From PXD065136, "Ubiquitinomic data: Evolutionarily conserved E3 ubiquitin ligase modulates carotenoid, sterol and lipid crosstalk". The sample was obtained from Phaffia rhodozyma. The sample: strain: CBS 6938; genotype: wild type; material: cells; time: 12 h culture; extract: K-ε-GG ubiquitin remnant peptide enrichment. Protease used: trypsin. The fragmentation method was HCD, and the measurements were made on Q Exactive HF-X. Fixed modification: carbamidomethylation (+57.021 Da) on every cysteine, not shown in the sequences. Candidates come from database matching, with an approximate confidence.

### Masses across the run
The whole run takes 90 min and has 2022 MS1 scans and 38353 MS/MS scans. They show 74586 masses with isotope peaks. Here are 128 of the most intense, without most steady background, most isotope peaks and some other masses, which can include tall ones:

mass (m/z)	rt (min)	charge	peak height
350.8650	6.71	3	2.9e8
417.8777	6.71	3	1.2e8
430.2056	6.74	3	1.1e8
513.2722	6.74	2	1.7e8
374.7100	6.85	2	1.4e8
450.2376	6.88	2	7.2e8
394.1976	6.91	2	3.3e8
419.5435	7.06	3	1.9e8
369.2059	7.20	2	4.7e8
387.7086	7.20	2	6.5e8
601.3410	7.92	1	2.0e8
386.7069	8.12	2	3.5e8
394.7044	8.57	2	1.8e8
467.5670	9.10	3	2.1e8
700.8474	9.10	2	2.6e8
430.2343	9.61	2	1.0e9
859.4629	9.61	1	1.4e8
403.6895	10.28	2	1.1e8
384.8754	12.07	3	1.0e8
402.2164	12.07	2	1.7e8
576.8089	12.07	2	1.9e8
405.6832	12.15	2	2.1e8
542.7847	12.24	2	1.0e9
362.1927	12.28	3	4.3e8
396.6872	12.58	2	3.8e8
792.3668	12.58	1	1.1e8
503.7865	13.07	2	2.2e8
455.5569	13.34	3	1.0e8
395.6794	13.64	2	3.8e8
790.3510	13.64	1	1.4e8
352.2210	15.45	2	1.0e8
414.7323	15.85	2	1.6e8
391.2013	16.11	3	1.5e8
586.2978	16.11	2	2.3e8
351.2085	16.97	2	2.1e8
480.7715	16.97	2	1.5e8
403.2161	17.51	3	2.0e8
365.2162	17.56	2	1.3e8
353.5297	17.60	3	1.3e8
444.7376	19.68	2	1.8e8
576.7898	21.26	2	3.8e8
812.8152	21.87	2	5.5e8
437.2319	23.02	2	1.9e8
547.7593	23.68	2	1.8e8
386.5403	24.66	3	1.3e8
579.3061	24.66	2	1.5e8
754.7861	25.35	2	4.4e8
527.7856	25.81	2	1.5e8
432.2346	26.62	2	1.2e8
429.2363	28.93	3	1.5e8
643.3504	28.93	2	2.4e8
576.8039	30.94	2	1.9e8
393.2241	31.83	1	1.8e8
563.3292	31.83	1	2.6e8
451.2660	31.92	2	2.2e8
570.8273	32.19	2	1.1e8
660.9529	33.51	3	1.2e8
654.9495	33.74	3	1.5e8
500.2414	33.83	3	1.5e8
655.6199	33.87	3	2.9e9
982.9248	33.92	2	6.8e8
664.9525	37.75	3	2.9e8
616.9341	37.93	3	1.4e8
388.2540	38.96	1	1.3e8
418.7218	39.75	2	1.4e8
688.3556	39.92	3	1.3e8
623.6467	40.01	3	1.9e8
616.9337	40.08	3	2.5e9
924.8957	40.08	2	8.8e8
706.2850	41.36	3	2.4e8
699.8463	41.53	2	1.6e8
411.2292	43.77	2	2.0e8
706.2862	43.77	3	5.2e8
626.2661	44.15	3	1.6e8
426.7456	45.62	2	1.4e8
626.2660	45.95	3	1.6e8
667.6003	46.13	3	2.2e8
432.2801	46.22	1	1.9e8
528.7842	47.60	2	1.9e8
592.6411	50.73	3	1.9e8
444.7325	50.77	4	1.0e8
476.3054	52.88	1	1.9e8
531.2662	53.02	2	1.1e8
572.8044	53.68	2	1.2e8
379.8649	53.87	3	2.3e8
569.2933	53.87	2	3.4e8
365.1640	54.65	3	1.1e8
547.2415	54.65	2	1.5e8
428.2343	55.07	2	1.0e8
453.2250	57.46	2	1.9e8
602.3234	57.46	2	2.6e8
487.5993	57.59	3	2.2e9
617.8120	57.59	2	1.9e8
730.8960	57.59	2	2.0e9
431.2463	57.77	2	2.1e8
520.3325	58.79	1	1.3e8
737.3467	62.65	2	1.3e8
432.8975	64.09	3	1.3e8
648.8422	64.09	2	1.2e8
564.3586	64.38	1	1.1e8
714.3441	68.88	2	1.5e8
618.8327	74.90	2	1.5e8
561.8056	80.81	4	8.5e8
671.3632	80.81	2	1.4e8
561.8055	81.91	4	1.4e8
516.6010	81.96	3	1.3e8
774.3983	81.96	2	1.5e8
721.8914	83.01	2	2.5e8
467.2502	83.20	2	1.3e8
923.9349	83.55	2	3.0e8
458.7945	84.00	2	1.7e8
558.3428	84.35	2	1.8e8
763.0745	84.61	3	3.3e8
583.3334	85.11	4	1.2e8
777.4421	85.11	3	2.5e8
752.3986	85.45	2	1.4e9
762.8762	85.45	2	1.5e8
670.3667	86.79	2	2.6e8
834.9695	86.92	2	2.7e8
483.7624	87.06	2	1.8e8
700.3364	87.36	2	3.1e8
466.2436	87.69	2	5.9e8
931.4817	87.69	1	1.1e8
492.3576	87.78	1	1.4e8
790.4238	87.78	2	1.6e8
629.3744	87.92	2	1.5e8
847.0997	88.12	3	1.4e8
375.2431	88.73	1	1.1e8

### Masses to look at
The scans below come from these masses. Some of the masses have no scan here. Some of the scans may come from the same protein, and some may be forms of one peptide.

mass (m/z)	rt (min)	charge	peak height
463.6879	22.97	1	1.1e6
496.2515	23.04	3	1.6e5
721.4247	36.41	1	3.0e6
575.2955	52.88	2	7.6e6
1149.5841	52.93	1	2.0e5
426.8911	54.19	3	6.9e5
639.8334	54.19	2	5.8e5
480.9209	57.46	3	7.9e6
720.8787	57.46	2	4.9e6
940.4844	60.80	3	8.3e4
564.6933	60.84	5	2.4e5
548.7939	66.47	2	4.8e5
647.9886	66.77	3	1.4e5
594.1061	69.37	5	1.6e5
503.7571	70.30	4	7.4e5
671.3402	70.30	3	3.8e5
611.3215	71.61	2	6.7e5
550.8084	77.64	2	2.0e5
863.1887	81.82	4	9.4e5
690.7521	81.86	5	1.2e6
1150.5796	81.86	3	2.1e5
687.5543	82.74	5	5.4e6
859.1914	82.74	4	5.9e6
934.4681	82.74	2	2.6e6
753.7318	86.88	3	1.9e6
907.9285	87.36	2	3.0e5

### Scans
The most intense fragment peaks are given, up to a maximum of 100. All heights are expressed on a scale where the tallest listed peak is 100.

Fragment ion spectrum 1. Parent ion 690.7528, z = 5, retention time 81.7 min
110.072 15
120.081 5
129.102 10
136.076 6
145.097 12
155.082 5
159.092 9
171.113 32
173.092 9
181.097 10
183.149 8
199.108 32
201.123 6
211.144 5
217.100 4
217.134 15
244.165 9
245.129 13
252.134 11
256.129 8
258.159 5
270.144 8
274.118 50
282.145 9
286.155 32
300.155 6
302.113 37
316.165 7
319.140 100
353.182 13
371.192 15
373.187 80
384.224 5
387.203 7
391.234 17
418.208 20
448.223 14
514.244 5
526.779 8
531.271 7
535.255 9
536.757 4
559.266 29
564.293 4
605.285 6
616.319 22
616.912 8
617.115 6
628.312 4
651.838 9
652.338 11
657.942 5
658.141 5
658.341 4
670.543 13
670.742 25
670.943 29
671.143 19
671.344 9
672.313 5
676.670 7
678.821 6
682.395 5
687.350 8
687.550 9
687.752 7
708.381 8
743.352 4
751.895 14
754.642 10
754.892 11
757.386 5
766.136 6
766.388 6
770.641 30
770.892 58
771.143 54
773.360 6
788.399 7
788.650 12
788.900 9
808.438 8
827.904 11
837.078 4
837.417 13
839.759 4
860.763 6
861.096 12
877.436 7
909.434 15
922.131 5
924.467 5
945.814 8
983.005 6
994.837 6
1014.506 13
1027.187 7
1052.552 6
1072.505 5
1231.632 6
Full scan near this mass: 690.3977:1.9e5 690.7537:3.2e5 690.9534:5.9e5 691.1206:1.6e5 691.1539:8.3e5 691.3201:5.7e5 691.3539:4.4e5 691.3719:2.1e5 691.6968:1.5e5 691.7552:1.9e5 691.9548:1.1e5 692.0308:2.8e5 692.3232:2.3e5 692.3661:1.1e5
What each peak is: 110.072 immonium H, 120.081 immonium F, 129.102 y1-H2O, 136.076 immonium Y, 171.113 a2, 181.097 b2-H2O, 199.108 b2, 252.134 PTA-H2O internal, 270.144 PTA internal, 282.145 b3-H2O, 300.155 b3, 316.165 APF internal, 353.182 b4-H2O, 371.192 b4, 384.224 y4-CH4SO, 387.203 APFA internal, 448.223 y4, 535.255 y5, 536.757 y10^2+, 605.285 y11^2+, 670.543 y31^5+, 670.742 y31^5+ iso1, 670.943 y31^5+ iso2, 671.143 y31^5+ iso3, 672.313 y6, 676.670 y18^3+, 678.821 y12^2+, 687.350 precursor-NH3^5+, 687.550 precursor-NH3^5+ iso1, 687.752 precursor-NH3^5+ iso2, 757.386 b8, 773.360 y7, 827.904 y15^2+, 837.078 y22^3+, 837.417 y22^3+ iso1, 860.763 y23^3+, 861.096 y23^3+ iso1, 877.436 y16-CH4SO^2+, 909.434 y16^2+, 922.131 y25^3+, 945.814 y26^3+, 994.837 y27^3+, 1014.506 y18^2+, 1027.187 y28^3+, 1072.505 y10
Peptide call: TPTAPFAAIAHESKPIYGIQFHAEVTHSPM[Oxidation]GK
Match probability: 0.99
Close rivals: none found

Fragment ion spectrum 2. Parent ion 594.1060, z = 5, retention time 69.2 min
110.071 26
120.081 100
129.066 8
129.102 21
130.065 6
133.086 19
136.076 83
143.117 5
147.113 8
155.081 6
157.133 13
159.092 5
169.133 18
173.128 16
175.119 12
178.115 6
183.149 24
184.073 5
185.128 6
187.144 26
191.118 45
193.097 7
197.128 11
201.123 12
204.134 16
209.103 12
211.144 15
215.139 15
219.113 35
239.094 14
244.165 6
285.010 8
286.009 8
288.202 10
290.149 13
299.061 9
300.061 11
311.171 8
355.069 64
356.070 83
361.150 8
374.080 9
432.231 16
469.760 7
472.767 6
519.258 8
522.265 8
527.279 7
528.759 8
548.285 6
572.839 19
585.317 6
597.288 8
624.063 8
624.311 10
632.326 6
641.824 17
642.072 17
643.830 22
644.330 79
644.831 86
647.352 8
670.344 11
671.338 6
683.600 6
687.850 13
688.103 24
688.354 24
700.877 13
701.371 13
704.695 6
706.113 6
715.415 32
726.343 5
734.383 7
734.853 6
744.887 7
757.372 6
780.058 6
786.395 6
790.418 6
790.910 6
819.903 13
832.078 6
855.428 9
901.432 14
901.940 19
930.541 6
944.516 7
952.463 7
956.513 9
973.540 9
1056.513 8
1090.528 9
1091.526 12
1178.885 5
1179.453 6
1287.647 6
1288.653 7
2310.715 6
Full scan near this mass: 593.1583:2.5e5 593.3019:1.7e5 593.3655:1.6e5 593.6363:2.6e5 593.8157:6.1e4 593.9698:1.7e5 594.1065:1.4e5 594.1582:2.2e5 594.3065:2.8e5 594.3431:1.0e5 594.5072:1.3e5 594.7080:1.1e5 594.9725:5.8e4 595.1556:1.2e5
What each peak is: 110.071 immonium H, 120.081 immonium F, 129.102 y1-H2O, 136.076 immonium Y, 147.113 y1, 191.118 a2, 204.134 y2, 219.113 b2, 290.149 b3, 432.231 y4, 519.258 y5, 528.759 y10^2+, 597.288 y11^2+, 671.338 y18^3+, 726.343 y13-NH3^2+, 734.853 y13^2+, 757.372 y7, 819.903 y15^2+, 855.428 y23^3+, 901.432 y16^2+, 901.940 y16^2+ iso1, 1056.513 y10
Peptide call: FAAIAHESKPIYGIQFHAEVTHSPMGK
Match probability: 0.99
Close rivals: none found

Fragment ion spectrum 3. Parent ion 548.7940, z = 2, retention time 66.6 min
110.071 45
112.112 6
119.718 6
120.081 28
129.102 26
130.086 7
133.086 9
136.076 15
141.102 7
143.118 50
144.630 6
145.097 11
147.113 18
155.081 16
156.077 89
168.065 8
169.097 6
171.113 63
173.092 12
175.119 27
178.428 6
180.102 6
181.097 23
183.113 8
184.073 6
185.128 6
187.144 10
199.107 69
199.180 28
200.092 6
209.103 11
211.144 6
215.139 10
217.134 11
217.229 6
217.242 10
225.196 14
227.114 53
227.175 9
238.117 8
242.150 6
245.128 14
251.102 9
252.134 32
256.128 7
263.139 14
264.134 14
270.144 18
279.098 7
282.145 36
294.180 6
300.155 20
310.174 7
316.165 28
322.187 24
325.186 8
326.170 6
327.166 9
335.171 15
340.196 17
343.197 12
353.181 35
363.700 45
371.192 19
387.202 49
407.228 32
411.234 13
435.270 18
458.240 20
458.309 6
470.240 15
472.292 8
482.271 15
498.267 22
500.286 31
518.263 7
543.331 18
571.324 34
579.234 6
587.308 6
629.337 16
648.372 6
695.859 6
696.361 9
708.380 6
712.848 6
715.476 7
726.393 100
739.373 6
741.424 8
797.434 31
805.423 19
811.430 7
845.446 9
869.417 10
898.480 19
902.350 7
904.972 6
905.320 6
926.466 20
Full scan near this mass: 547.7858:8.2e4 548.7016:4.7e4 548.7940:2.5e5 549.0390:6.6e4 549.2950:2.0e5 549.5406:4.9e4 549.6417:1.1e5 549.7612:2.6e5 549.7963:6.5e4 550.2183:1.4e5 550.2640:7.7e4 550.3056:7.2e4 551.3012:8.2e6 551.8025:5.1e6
Against scan 1, this peptide measures about 2353.15 Da lighter. The peaks in common include scan 1's b2, b3 and b4.
What each peak is: 110.071 immonium H, 120.081 immonium F, 141.102 AP-CO internal, 145.097 TA-CO internal, 155.081 TA-H2O internal, 156.077 y1, 169.097 AP internal, 171.113 a2, 173.092 TA internal, 181.097 b2-H2O, 185.128 AI internal, 199.107 b2, 209.103 y2-H2O, 217.134 PF-CO internal, 227.114 y2, 245.128 PF internal, 252.134 PTA-H2O internal, 270.144 PTA internal, 282.145 b3-H2O, 300.155 b3, 316.165 APF internal, 322.187 y3-H2O, 340.196 y3, 343.197 a4, 353.181 b4-H2O, 363.700 y7^2+, 371.192 b4, 387.202 APFA internal, 411.234 y4, 482.271 y5, 498.267 y10^2+, 500.286 PFAAI internal, 571.324 PFAAIA internal, 629.337 y6, 726.393 y7, 739.373 b8-H2O, 797.434 y8, 898.480 y9
Peptide call: TPTAPFAAIAH
Match probability: 0.99
Close rivals: none found

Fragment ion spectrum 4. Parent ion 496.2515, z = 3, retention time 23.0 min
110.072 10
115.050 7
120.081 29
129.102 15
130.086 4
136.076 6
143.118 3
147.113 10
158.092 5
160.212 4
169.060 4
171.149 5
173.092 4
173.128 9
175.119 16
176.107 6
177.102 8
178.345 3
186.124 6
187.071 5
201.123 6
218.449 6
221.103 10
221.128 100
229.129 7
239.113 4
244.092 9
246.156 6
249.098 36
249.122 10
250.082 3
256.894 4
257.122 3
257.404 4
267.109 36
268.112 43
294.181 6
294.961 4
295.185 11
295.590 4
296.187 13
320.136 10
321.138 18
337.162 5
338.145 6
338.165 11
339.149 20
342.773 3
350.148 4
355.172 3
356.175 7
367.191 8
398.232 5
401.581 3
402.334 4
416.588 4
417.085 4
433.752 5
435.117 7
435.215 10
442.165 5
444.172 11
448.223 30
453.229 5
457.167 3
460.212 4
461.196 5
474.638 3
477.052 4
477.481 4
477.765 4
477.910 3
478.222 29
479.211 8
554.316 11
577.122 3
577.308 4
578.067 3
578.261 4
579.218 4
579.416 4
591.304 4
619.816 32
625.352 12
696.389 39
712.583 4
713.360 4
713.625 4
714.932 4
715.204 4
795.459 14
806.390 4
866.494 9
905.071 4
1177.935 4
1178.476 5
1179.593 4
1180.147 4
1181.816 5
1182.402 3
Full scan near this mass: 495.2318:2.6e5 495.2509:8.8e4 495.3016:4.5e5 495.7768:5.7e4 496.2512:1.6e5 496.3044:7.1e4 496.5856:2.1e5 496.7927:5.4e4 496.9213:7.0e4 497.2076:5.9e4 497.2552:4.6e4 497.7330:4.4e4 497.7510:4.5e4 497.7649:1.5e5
What each peak is: 110.072 immonium H, 120.081 immonium F, 158.092 y1-NH3, 175.119 y1, 221.128 a2, 244.092 GGE internal, 249.122 b2, 398.232 y7^2+, 433.752 y8^2+, 554.316 y4, 591.304 y11^2+, 619.816 y12^2+, 625.352 y5, 696.389 y6, 795.459 y7, 866.494 y8
Peptide call: TFGGEEAVAAHNKR
Match probability: 0.99
Close rivals: none found

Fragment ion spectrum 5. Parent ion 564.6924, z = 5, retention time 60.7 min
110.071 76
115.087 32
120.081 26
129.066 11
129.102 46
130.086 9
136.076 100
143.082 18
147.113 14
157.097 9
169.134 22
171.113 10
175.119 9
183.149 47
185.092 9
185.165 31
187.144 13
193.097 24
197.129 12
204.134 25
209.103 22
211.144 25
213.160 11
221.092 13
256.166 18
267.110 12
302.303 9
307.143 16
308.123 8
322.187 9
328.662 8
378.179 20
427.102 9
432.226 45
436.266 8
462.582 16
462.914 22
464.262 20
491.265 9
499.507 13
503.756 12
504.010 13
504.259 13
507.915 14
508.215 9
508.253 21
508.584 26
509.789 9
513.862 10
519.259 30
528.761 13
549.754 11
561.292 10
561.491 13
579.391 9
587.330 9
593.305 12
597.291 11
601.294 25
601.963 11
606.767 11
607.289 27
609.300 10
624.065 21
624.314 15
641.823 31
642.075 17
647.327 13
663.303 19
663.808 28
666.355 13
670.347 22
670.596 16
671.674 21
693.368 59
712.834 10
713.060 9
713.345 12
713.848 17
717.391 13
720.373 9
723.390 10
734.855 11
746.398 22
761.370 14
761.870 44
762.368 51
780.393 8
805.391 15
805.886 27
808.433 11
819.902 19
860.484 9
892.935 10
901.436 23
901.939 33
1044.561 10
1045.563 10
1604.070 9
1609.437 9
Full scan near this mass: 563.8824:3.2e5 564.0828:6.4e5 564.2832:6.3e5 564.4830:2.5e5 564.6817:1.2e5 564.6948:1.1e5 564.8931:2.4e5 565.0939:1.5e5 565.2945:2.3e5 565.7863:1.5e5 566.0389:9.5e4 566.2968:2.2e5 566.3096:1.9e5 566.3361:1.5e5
Relative to scan 2, this peptide measures about 147.07 Da lighter. Recurring here: that scan's y2, y4, y5, y10^2+, y11^2+, y13^2+, y15^2+ and y16^2+. Moved by the same mass: scan 2's b3 to 143.082 (b2 here).
What each peak is: 110.071 immonium H, 115.087 a2, 120.081 immonium F, 129.102 y1-H2O, 130.086 y1-NH3, 136.076 immonium Y, 143.082 b2, 147.113 y1, 204.134 y2, 256.166 b3, 322.187 IAH internal, 328.662 y6^2+, 432.226 y4, 436.266 a5, 464.262 b5, 509.789 b10^2+, 519.259 y5, 528.761 y10^2+, 561.292 precursor-NH3^5+, 561.491 precursor-NH3^5+ iso1, 593.305 b6, 597.291 y11^2+, 601.294 y16^3+, 734.855 y13^2+, 808.433 b8, 819.902 y15^2+, 901.436 y16^2+, 901.939 y16^2+ iso1
Peptide call: AAIAHESKPIYGIQFHAEVTHSPMGK
Match probability: 0.99
Close rivals: none found

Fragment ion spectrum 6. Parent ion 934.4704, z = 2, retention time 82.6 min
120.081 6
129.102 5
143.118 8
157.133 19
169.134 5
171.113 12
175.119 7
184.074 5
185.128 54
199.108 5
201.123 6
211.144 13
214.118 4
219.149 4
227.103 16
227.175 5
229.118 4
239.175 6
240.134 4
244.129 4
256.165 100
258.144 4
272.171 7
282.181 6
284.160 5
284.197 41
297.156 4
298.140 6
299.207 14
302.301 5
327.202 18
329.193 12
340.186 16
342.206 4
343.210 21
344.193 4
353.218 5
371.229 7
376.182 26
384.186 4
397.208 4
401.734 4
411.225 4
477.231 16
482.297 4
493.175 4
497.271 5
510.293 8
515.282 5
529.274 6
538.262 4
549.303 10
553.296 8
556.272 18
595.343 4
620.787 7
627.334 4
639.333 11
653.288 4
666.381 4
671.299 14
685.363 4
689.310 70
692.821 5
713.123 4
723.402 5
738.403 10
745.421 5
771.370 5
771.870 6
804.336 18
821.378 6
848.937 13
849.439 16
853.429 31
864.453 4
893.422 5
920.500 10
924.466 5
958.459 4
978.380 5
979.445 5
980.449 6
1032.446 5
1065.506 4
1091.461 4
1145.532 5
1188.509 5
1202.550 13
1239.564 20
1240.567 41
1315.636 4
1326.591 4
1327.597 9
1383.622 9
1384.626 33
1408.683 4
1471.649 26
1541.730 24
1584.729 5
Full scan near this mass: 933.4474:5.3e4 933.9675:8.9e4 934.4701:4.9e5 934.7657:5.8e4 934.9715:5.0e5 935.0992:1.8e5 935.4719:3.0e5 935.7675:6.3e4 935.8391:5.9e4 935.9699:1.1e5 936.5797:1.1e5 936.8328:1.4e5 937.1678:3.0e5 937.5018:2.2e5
What each peak is: 143.118 a2, 171.113 b2, 175.119 y1, 272.171 y2, 284.197 b3, 343.210 y3, 529.274 y5, 821.378 y7, 979.445 y9, 980.449 y9 iso1, 1239.564 y11, 1240.567 y11 iso1, 1326.591 y12, 1327.597 y12 iso1, 1383.622 y13, 1384.626 y13 iso1
Peptide call: GIILSGSPYSAYEADAPR picked at isotope +1
Match probability: 0.90
Close rivals: none found

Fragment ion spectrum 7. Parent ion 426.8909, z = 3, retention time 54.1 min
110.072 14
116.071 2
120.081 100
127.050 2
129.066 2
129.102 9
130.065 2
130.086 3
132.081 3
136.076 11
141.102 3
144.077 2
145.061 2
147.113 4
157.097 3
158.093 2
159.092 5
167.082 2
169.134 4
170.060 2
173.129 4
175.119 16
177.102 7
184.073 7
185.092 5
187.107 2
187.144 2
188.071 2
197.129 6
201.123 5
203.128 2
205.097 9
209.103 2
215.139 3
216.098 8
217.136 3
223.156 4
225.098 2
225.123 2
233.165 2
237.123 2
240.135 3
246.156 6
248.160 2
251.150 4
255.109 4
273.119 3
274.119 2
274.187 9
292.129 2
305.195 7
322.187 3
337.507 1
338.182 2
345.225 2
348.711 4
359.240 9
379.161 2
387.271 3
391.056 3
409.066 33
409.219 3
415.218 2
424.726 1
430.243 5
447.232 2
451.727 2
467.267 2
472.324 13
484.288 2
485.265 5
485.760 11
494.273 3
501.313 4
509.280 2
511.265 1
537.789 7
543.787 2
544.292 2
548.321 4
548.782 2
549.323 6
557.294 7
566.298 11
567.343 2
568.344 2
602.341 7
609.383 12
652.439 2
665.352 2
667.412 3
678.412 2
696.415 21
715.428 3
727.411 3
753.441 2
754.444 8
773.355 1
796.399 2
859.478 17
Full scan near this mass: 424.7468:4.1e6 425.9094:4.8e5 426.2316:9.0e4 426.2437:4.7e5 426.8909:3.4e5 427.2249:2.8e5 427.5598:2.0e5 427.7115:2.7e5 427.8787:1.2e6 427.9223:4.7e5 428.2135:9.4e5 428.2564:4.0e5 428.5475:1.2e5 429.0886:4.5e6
What each peak is: 110.072 immonium H, 120.081 immonium F, 127.050 GS-H2O internal, 136.076 immonium Y, 145.061 GS internal, 158.093 y1-NH3, 175.119 y1, 177.102 a2, 205.097 b2, 216.098 SQ internal, 223.156 HL-CO internal, 225.098 SH internal, 246.156 y2, 251.150 HL internal, 255.109 GSQ-H2O internal, 273.119 GSQ internal, 274.119 b3-H2O, 292.129 b3, 305.195 y5^2+, 338.182 SHL internal, 348.711 y6^2+, 359.240 y3, 379.161 SQY internal, 430.243 y7^2+, 472.324 y4, 485.265 y8-H2O^2+, 485.760 y8-NH3^2+, 494.273 y8^2+, 537.789 y9^2+, 557.294 y10-H2O^2+, 566.298 y10^2+, 609.383 y5, 696.415 y6, 859.478 y7
Peptide call: FGSQYSHLIAR
Match probability: 0.99
Close rivals: none found

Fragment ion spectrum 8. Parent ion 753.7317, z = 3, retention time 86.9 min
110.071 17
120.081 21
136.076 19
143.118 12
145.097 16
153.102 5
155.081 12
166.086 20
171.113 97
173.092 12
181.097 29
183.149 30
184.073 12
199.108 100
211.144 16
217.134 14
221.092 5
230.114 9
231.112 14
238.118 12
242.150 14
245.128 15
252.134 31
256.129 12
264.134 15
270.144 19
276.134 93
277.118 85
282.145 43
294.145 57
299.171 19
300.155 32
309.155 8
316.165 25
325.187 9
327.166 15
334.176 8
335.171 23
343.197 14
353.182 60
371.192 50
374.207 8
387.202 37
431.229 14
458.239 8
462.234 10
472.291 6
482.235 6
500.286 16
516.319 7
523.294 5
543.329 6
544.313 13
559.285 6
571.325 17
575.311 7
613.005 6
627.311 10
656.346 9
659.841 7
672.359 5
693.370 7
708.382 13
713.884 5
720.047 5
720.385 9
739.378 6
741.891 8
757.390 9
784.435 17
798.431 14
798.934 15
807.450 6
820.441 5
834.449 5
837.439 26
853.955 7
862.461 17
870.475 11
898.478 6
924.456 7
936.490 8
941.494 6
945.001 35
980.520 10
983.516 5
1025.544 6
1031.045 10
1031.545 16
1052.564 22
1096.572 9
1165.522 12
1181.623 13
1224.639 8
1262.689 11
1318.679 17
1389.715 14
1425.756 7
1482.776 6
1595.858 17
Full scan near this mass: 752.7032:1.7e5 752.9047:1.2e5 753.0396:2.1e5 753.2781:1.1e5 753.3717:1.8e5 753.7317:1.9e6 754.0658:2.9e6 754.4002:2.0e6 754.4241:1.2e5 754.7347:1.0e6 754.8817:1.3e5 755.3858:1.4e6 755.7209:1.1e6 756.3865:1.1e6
Relative to scan 3, this peptide measures about 1162.60 Da heavier. The peaks in common include scan 3's b2, b3 and b4. Moved by the same mass, divided by the ion's charge: that scan's y1 to 1318.679 (y11 here), y2 to 1389.715 (y12 here), y7^2+ to 945.001 (y17^2+ here).
What each peak is: 110.071 immonium H, 120.081 immonium F, 136.076 immonium Y, 145.097 TA-CO internal, 155.081 TA-H2O internal, 166.086 y1, 171.113 a2, 173.092 TA internal, 181.097 b2-H2O, 183.149 PI-CO internal, 199.108 b2, 211.144 PI internal, 217.134 PF-CO internal, 221.092 YG internal, 242.150 IQ internal, 245.128 PF internal, 252.134 PTA-H2O internal, 270.144 PTA internal, 276.134 y2-H2O, 277.118 y2-NH3, 282.145 b3-H2O, 294.145 y2, 299.171 GIQ internal, 300.155 b3, 316.165 APF internal, 334.176 IYG internal, 343.197 a4, 353.182 b4-H2O, 371.192 b4, 374.207 PIY internal, 387.202 APFA internal, 431.229 PIYG internal, 462.234 YGIQ internal, 482.235 HESK internal, 500.286 PFAAI internal, 544.313 PIYGI internal, 571.325 PFAAIA internal, 627.311 y5, 659.841 y11^2+, 720.047 y20^3+, 720.385 y20^3+ iso1, 739.378 b8-H2O, 757.390 b8, 837.439 y7, 870.475 b9, 898.478 b17^2+, 936.490 y17-NH3^2+, 945.001 y17^2+, 980.520 y18^2+, 983.516 b19^2+, 1031.045 y19^2+, 1031.545 y19^2+ iso1, 1052.564 y9, 1181.623 y10, 1318.679 y11, 1389.715 y12
Peptide call: TPTAPFAAIAHESKPIYGIQF
Match probability: 0.99
Close rivals: none found

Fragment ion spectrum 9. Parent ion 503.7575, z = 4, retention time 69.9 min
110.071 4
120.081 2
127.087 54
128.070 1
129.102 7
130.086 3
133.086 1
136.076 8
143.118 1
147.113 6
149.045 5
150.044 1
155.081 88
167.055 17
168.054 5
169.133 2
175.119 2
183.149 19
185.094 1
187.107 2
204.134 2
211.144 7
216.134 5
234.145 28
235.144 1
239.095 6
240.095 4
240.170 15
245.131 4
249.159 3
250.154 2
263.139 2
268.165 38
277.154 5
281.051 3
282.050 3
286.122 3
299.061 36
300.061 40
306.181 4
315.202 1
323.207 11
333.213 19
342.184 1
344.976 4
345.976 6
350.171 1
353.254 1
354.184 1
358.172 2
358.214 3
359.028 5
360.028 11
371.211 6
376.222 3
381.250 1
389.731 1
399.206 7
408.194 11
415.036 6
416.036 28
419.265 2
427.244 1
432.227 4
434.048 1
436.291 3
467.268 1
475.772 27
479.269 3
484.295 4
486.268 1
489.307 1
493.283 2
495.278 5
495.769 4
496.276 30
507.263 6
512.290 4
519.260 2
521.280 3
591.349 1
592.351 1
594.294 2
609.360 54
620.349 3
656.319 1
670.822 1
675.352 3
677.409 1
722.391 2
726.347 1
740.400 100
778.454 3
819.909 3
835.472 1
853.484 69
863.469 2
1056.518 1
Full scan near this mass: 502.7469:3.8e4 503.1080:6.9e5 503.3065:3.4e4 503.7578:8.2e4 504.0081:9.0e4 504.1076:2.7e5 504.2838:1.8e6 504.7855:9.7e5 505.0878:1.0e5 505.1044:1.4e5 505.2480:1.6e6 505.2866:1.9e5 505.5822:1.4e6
Compared with scan 5, the neutral mass is about 807.42 Da lighter. Recurring here: scan 5's y1, y2, y4, y5 and y15^2+.
What each peak is: 110.071 immonium H, 120.081 immonium F, 129.102 y1-H2O, 130.086 y1-NH3, 136.076 immonium Y, 147.113 y1, 183.149 a2, 187.107 y2-NH3, 204.134 y2, 211.144 b2, 432.227 y4, 519.260 y5, 656.319 y6, 670.822 y12^2+, 726.347 y13-NH3^2+, 819.909 y15^2+, 1056.518 y10
Peptide call: PIYGIQFHAEVTHSPMGK
Match probability: 0.90
Close rivals: none found

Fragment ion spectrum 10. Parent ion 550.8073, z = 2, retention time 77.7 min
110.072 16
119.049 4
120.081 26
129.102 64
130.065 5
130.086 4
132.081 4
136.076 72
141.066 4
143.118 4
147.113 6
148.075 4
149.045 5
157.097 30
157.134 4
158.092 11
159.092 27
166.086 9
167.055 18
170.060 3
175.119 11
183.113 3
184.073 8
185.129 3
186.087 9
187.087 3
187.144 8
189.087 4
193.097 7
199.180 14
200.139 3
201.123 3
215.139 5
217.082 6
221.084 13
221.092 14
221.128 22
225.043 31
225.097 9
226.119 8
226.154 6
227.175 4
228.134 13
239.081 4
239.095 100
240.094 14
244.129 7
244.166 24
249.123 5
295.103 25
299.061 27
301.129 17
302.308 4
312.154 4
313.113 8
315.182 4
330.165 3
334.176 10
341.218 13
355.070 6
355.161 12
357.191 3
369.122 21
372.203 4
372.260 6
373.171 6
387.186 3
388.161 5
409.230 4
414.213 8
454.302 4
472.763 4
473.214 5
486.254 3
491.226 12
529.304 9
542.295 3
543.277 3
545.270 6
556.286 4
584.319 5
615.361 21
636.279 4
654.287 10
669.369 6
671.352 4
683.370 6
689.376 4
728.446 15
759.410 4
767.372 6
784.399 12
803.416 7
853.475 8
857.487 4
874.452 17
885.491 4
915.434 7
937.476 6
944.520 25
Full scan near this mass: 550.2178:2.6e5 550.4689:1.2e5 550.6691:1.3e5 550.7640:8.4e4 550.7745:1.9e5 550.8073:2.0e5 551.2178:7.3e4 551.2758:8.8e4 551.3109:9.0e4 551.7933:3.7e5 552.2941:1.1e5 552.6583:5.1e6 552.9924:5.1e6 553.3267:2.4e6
What each peak is: 129.102 a1, 130.086 y1-NH3, 147.113 y1, 157.097 b1, 159.092 immonium W, 226.119 b2-H2O, 226.154 y2-H2O, 244.129 b2, 244.166 y2, 312.154 SEL-H2O internal, 330.165 SEL internal, 355.161 b3-H2O, 357.191 LGW internal, 372.203 GWK internal, 372.260 y3, 373.171 b3, 387.186 SELG internal, 472.763 y8^2+, 486.254 b4, 542.295 precursor-NH3^2+, 543.277 b5, 615.361 y5, 728.446 y6, 857.487 y7, 937.476 b8-NH3, 944.520 y8
Peptide call: [Carbamyl]-ISELGWKPK
Match probability: 0.90
Close rivals: none found

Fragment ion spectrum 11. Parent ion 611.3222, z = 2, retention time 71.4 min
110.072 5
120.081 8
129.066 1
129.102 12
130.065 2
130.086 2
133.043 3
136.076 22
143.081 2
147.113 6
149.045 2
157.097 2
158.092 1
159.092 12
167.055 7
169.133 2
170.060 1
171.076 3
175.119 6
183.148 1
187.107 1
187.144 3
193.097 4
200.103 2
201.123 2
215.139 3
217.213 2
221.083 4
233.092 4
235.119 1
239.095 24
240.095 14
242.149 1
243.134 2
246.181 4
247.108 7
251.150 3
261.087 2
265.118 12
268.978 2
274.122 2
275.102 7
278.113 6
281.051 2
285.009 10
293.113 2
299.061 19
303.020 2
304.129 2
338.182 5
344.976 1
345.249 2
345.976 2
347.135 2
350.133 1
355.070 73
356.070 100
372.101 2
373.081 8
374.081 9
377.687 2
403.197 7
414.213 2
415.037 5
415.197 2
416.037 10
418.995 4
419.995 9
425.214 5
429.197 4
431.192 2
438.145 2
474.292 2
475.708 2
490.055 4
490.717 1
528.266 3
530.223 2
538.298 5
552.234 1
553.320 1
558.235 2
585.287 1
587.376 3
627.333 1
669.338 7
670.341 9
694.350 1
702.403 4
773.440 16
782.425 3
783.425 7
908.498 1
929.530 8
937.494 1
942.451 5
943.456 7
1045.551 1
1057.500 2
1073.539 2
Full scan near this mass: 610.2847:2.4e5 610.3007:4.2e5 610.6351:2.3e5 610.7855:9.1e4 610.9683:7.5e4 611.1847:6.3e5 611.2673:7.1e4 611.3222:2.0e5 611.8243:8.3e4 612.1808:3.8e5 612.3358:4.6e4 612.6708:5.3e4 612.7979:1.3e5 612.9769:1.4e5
What each peak is: 129.102 y1-H2O, 130.086 y1-NH3, 136.076 immonium Y, 147.113 y1, 246.181 y2, 265.118 a2, 275.102 b2-H2O, 293.113 b2, 345.249 y3, 350.133 b3, 431.192 b4-H2O, 474.292 y4, 587.376 y5, 702.403 y6, 773.440 y7, 929.530 y9
Peptide call: EYGVADIEVVK
Match probability: 0.99
Close rivals: none found
Likely also present: YNCLMLSYR (2+, m/z 610.28): 175.119 y1, 278.113 b2, 338.182 y2, 425.214 y3, 438.145 b3, 538.298 y4, 669.338 y5, 782.425 y6, 942.451 y7

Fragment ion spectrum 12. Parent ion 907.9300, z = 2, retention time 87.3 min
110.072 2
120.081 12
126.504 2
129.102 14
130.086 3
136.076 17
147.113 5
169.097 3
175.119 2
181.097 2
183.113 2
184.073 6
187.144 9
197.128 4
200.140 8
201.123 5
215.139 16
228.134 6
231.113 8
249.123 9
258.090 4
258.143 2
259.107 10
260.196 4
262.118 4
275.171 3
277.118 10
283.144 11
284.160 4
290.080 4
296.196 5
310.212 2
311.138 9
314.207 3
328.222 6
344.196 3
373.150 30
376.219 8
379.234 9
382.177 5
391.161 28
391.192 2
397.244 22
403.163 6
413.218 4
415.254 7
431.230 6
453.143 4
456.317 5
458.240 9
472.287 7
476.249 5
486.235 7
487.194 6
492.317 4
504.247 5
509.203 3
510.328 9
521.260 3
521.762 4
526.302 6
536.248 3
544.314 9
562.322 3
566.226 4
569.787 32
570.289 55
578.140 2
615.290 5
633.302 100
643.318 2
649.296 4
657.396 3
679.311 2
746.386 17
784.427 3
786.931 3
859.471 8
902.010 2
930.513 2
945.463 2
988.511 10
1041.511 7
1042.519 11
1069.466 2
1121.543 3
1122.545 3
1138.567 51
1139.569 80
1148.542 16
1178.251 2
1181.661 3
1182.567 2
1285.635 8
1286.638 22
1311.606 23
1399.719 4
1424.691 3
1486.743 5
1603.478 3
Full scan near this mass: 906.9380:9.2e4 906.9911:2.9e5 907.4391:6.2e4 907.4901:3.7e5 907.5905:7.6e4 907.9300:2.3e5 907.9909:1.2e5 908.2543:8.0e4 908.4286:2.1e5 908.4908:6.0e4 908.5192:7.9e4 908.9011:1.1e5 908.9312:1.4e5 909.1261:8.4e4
What each peak is: 120.081 immonium F, 129.102 y1-H2O, 130.086 y1-NH3, 136.076 immonium Y, 147.113 y1, 249.123 a2, 258.143 y2-NH3, 259.107 b2-H2O, 275.171 y2, 277.118 b2, 373.150 b3-H2O, 376.219 y3, 391.161 b3, 403.163 CEL internal, 453.143 YCE internal, 476.249 a4, 486.235 b4-H2O, 487.194 PCTQ internal, 504.247 b4, 536.248 y4, 566.226 IYCE internal, 615.290 y5-H2O, 633.302 y5, 649.296 b5-H2O, 746.386 y6, 859.471 y7, 988.511 y8, 1069.466 b8, 1148.542 y9, 1311.606 y10, 1424.691 y11
Peptide call: EFNIYCELLPCTQK
Match probability: 0.99
Close rivals: none found
Likely also present: TIISLFPPCGPSAPSLR (2+, m/z 906.99): 175.119 y1, 215.139 b2, 328.222 b3, 415.254 b4, 472.287 y4, 784.427 y8, 1041.511 y10, 1138.567 y11, 1285.635 y12

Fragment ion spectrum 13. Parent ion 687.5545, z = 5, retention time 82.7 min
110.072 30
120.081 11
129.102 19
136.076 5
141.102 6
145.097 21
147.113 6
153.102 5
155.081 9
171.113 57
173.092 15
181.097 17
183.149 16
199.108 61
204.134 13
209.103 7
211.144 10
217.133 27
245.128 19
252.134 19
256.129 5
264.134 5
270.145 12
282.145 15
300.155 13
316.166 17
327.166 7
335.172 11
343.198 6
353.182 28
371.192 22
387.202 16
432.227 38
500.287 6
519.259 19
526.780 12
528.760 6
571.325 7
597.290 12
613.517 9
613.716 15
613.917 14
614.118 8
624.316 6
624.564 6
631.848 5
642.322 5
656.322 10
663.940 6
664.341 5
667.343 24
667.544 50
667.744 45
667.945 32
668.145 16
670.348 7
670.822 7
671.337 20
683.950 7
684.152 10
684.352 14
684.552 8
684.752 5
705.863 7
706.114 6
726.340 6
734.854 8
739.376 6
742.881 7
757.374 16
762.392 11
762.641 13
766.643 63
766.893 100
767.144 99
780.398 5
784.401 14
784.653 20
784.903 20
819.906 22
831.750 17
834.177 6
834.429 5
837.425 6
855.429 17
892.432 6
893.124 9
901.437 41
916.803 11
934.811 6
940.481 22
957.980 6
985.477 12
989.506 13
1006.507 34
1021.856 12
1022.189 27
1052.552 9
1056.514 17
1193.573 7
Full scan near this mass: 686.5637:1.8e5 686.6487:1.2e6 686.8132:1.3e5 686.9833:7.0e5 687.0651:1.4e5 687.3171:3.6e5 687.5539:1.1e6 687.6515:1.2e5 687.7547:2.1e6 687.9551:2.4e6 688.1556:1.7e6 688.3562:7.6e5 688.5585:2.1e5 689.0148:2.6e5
Against scan 1, this peptide measures about 15.99 Da lighter. Shared peaks include that scan's b2, b3 and b4. Shifted by that mass, divided by the ion's charge: scan 1's y4 to 432.227, y5 to 519.259, y6 to 656.322, y10 to 1056.514, y10^2+ to 528.760.
What each peak is: 110.072 immonium H, 120.081 immonium F, 129.102 y1-H2O, 136.076 immonium Y, 145.097 TA-CO internal, 147.113 y1, 155.081 TA-H2O internal, 171.113 a2, 173.092 TA internal, 181.097 b2-H2O, 183.149 PI-CO internal, 199.108 b2, 204.134 y2, 209.103 AH internal, 211.144 PI internal, 217.133 PF-CO internal, 245.128 PF internal, 252.134 PTA-H2O internal, 270.145 PTA internal, 282.145 b3-H2O, 300.155 b3, 316.166 APF internal, 335.172 y3, 343.198 a4, 353.182 b4-H2O, 371.192 b4, 387.202 APFA internal, 432.227 y4, 500.287 PFAAI internal, 519.259 y5, 528.760 y10^2+, 571.325 PFAAIA internal, 597.290 y11^2+, 656.322 y6, 667.343 y31^5+, 667.544 y31^5+ iso1, 667.744 y31^5+ iso2, 667.945 y31^5+ iso3, 670.822 y12^2+, 671.337 y18^3+, 683.950 precursor-H2O^5+, 684.152 precursor-NH3^5+, 684.352 precursor-NH3^5+ iso1, 684.552 precursor-NH3^5+ iso2, 684.752 precursor-NH3^5+ iso3, 726.340 y13-NH3^2+, 734.854 y13^2+, 739.376 b8-H2O, 819.906 y15^2+, 831.750 y22^3+, 855.429 y23^3+, 892.432 y16-H2O^2+, 893.124 b25^3+, 901.437 y16^2+, 916.803 y25^3+, 940.481 y26^3+, 957.980 y17^2+, 985.477 y9, 989.506 y27^3+, 1006.507 y18^2+, 1021.856 y28^3+, 1022.189 y28^3+ iso1, 1056.514 y10, 1193.573 y11
Peptide call: TPTAPFAAIAHESKPIYGIQFHAEVTHSPMGK
Match probability: 0.99
Close rivals: none found

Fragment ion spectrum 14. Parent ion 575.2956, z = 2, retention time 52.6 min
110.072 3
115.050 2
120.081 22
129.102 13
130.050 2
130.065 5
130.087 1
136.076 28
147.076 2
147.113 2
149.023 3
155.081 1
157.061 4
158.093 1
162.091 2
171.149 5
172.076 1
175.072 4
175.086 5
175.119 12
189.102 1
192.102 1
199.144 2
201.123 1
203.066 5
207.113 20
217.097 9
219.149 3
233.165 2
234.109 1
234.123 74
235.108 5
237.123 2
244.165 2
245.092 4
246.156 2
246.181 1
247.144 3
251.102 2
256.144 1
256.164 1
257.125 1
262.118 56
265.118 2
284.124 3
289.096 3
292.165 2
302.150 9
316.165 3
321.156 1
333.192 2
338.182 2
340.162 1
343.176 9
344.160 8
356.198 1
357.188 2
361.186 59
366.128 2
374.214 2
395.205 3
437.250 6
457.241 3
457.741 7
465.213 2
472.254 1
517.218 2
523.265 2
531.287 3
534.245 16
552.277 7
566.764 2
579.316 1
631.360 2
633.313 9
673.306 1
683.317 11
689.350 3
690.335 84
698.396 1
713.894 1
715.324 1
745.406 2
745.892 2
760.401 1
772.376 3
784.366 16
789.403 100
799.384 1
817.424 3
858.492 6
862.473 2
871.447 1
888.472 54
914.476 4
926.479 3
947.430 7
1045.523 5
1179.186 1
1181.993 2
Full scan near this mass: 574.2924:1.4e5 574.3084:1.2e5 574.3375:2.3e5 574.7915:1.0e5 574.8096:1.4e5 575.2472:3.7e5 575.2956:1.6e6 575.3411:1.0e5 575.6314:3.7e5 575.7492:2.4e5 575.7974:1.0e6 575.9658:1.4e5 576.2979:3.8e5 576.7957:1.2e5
What each peak is: 120.081 immonium F, 158.093 y1-NH3, 171.149 VV-CO internal, 175.119 y1, 199.144 VV internal, 219.149 FV-CO internal, 234.123 a2, 245.092 b2-NH3, 246.156 y2, 247.144 FV internal, 256.164 VVG internal, 262.118 b2, 289.096 CQ internal, 333.192 a3, 343.176 b3-H2O, 344.160 b3-NH3, 357.188 y3-NH3, 361.186 b3, 374.214 y3, 395.205 y7^2+, 517.218 y4-NH3, 534.245 y4, 633.313 y5, 673.306 y6-NH3, 690.335 y6, 772.376 y7-NH3, 789.403 y7, 871.447 y8-NH3, 888.472 y8
Peptide call: NFVVGVCQAR
Match probability: 0.99
Close rivals: none found
Likely also present: SDYTMDVYR (2+, m/z 575.25): 203.066 b2, 338.182 y2, 366.128 b3, 437.250 y3, 552.277 y4, 683.317 y5, 784.366 y6, 947.430 y7

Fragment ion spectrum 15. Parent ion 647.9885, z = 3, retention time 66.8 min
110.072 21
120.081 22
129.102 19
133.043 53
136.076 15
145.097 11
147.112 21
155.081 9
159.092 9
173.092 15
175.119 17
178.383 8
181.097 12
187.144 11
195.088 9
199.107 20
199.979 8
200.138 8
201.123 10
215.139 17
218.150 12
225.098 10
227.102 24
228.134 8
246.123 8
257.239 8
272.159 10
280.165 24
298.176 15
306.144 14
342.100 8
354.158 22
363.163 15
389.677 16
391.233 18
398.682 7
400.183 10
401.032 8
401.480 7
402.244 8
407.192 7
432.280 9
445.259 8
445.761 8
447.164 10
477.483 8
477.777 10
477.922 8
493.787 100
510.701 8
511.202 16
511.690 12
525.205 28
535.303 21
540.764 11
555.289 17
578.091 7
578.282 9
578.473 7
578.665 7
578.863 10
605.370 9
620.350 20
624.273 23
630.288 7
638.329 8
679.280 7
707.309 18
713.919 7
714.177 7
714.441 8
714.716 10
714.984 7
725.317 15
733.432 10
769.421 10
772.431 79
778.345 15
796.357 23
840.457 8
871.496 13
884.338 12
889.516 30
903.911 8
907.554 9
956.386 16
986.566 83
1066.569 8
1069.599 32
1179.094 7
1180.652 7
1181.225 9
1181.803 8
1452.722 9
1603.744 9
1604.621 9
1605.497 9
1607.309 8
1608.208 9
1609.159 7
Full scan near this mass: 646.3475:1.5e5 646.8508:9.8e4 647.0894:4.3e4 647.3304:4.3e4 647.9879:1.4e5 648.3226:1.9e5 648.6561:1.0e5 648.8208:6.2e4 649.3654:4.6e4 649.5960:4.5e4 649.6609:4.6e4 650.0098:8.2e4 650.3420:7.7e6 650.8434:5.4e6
What each peak is: 110.072 immonium H, 120.081 immonium F, 129.102 y1-H2O, 133.043 immonium C(cam), 147.112 y1, 200.138 y2-H2O, 201.123 y2-NH3, 218.150 y2, 225.098 b2, 272.159 VTA internal, 354.158 b7-H2O^2+, 363.163 b7^2+, 389.677 b8-H2O^2+, 398.682 b8^2+, 400.183 GDQV internal, 432.280 y4, 445.259 y8^2+, 445.761 y8^2+ iso1, 493.787 y9^2+, 525.205 b5, 555.289 PPNFV internal, 624.273 b6, 707.309 b7-H2O, 725.317 b7, 778.345 b8-H2O, 796.357 b8, 871.496 y8-H2O, 889.516 y8, 956.386 b9, 986.566 y9
Peptide call: SHGDQVTACPPNFVTIAK
Match probability: 0.99
Close rivals: none found

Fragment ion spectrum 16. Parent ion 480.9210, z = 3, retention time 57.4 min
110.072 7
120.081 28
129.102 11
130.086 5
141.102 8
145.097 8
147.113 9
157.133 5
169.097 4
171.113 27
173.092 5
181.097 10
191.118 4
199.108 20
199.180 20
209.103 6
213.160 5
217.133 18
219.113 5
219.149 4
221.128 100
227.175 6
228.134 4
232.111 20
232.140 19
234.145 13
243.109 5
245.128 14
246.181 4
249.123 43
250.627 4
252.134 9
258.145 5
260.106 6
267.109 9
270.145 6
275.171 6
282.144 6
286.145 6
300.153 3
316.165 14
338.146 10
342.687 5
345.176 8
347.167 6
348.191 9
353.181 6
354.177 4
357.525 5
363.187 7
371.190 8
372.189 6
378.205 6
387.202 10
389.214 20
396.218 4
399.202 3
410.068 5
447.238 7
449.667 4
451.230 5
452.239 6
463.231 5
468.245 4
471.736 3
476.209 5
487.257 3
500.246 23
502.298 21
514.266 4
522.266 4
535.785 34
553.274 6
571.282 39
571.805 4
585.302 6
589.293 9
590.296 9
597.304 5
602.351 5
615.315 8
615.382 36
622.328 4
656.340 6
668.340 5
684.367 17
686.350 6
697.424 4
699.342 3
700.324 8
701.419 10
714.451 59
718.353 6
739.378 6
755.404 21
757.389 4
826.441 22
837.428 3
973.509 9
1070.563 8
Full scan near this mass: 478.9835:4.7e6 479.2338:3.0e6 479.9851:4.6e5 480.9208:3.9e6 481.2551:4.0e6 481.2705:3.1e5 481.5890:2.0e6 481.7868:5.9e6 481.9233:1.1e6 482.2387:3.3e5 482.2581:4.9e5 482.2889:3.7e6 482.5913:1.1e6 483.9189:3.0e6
Against scan 3, this peptide measures about 344.17 Da heavier. The peaks in common include scan 3's b2, b3 and b4. Shifted by that mass: that scan's y1 to 500.246 (y4 here), y2 to 571.282 (y5 here), y3 to 684.367 (y6 here), y4 to 755.404 (y7 here), y5 to 826.441 (y8 here).
What each peak is: 110.072 immonium H, 120.081 immonium F, 129.102 y1-H2O, 130.086 y1-NH3, 147.113 y1, 171.113 a2, 173.092 y3-H2O^2+, 181.097 b2-H2O, 199.108 b2, 234.145 y2, 250.627 y4^2+, 252.134 PTA-H2O internal, 270.145 PTA internal, 282.144 b3-H2O, 286.145 y5^2+, 300.153 b3, 316.165 APF internal, 338.146 AHE internal, 342.687 y6^2+, 345.176 y3-H2O, 353.181 b4-H2O, 363.187 y3, 371.190 b4, 378.205 y7^2+, 387.202 APFA internal, 447.238 y13^3+, 451.230 IAHE internal, 468.245 b5, 487.257 y9^2+, 500.246 y4, 514.266 PTAPF internal, 535.785 y10^2+, 553.274 y5-H2O, 571.282 y5, 585.302 PTAPFA internal, 597.304 b6-H2O, 615.315 b6, 668.340 b7-H2O, 684.367 y6, 686.350 b7, 739.378 b8-H2O, 755.404 y7, 757.389 b8, 826.441 y8, 973.509 y9, 1070.563 y10
Peptide call: TPTAPFAAIAHESK
Match probability: 0.99
Close rivals: none found

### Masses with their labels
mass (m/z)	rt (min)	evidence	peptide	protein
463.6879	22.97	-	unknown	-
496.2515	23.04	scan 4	TFGGEEAVAAHNKR	GMP synthase [glutamine-hydrolyzing] (A0A0F7SW37)
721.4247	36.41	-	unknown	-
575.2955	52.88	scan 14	NFVVGVCQAR	GMP synthase [glutamine-hydrolyzing] (A0A0F7SW37)
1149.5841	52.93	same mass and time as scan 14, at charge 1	NFVVGVCQAR	GMP synthase [glutamine-hydrolyzing] (A0A0F7SW37)
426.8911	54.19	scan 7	FGSQYSHLIAR	GMP synthase [glutamine-hydrolyzing] (A0A0F7SW37)
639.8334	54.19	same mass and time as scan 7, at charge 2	FGSQYSHLIAR	GMP synthase [glutamine-hydrolyzing] (A0A0F7SW37)
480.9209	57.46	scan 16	TPTAPFAAIAHESK	GMP synthase [glutamine-hydrolyzing] (A0A0F7SW37)
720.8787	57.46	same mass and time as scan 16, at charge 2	TPTAPFAAIAHESK	GMP synthase [glutamine-hydrolyzing] (A0A0F7SW37)
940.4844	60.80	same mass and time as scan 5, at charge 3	AAIAHESKPIYGIQFHAEVTHSPMGK	GMP synthase [glutamine-hydrolyzing] (A0A0F7SW37)
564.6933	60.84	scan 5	AAIAHESKPIYGIQFHAEVTHSPMGK	GMP synthase [glutamine-hydrolyzing] (A0A0F7SW37)
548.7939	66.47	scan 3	TPTAPFAAIAH	GMP synthase [glutamine-hydrolyzing] (A0A0F7SW37)
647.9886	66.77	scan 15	SHGDQVTACPPNFVTIAK	GMP synthase [glutamine-hydrolyzing] (A0A0F7SW37)
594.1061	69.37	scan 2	FAAIAHESKPIYGIQFHAEVTHSPMGK	GMP synthase [glutamine-hydrolyzing] (A0A0F7SW37)
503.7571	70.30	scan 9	PIYGIQFHAEVTHSPMGK	GMP synthase [glutamine-hydrolyzing] (A0A0F7SW37)
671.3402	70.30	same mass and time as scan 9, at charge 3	PIYGIQFHAEVTHSPMGK	GMP synthase [glutamine-hydrolyzing] (A0A0F7SW37)
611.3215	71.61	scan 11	EYGVADIEVVK	GMP synthase [glutamine-hydrolyzing] (A0A0F7SW37)
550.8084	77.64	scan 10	[Carbamyl]-ISELGWKPK	GMP synthase [glutamine-hydrolyzing] (A0A0F7SW37)
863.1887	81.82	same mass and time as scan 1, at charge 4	TPTAPFAAIAHESKPIYGIQFHAEVTHSPM[Oxidation]GK	GMP synthase [glutamine-hydrolyzing] (A0A0F7SW37)
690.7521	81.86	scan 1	TPTAPFAAIAHESKPIYGIQFHAEVTHSPM[Oxidation]GK	GMP synthase [glutamine-hydrolyzing] (A0A0F7SW37)
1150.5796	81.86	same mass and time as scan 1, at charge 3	TPTAPFAAIAHESKPIYGIQFHAEVTHSPM[Oxidation]GK	GMP synthase [glutamine-hydrolyzing] (A0A0F7SW37)
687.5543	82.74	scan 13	TPTAPFAAIAHESKPIYGIQFHAEVTHSPMGK	GMP synthase [glutamine-hydrolyzing] (A0A0F7SW37)
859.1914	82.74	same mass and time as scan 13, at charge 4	TPTAPFAAIAHESKPIYGIQFHAEVTHSPMGK	GMP synthase [glutamine-hydrolyzing] (A0A0F7SW37)
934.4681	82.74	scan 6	GIILSGSPYSAYEADAPR picked at isotope +1	GMP synthase [glutamine-hydrolyzing] (A0A0F7SW37)
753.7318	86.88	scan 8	TPTAPFAAIAHESKPIYGIQF	GMP synthase [glutamine-hydrolyzing] (A0A0F7SW37)
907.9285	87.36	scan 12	EFNIYCELLPCTQK	GMP synthase [glutamine-hydrolyzing] (A0A0F7SW37)

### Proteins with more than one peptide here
- Scans 1, 2, 3, 4, 5, 6, 7, 8, 9, 10, 11, 12, 13, 14, 15 and 16: 15 peptides of GMP synthase [glutamine-hydrolyzing] (A0A0F7SW37, Phaffia rhodozyma). These scans cover residues 22-32, 36-76, 101-125, 147-196 and 201-210 of its 543 residues.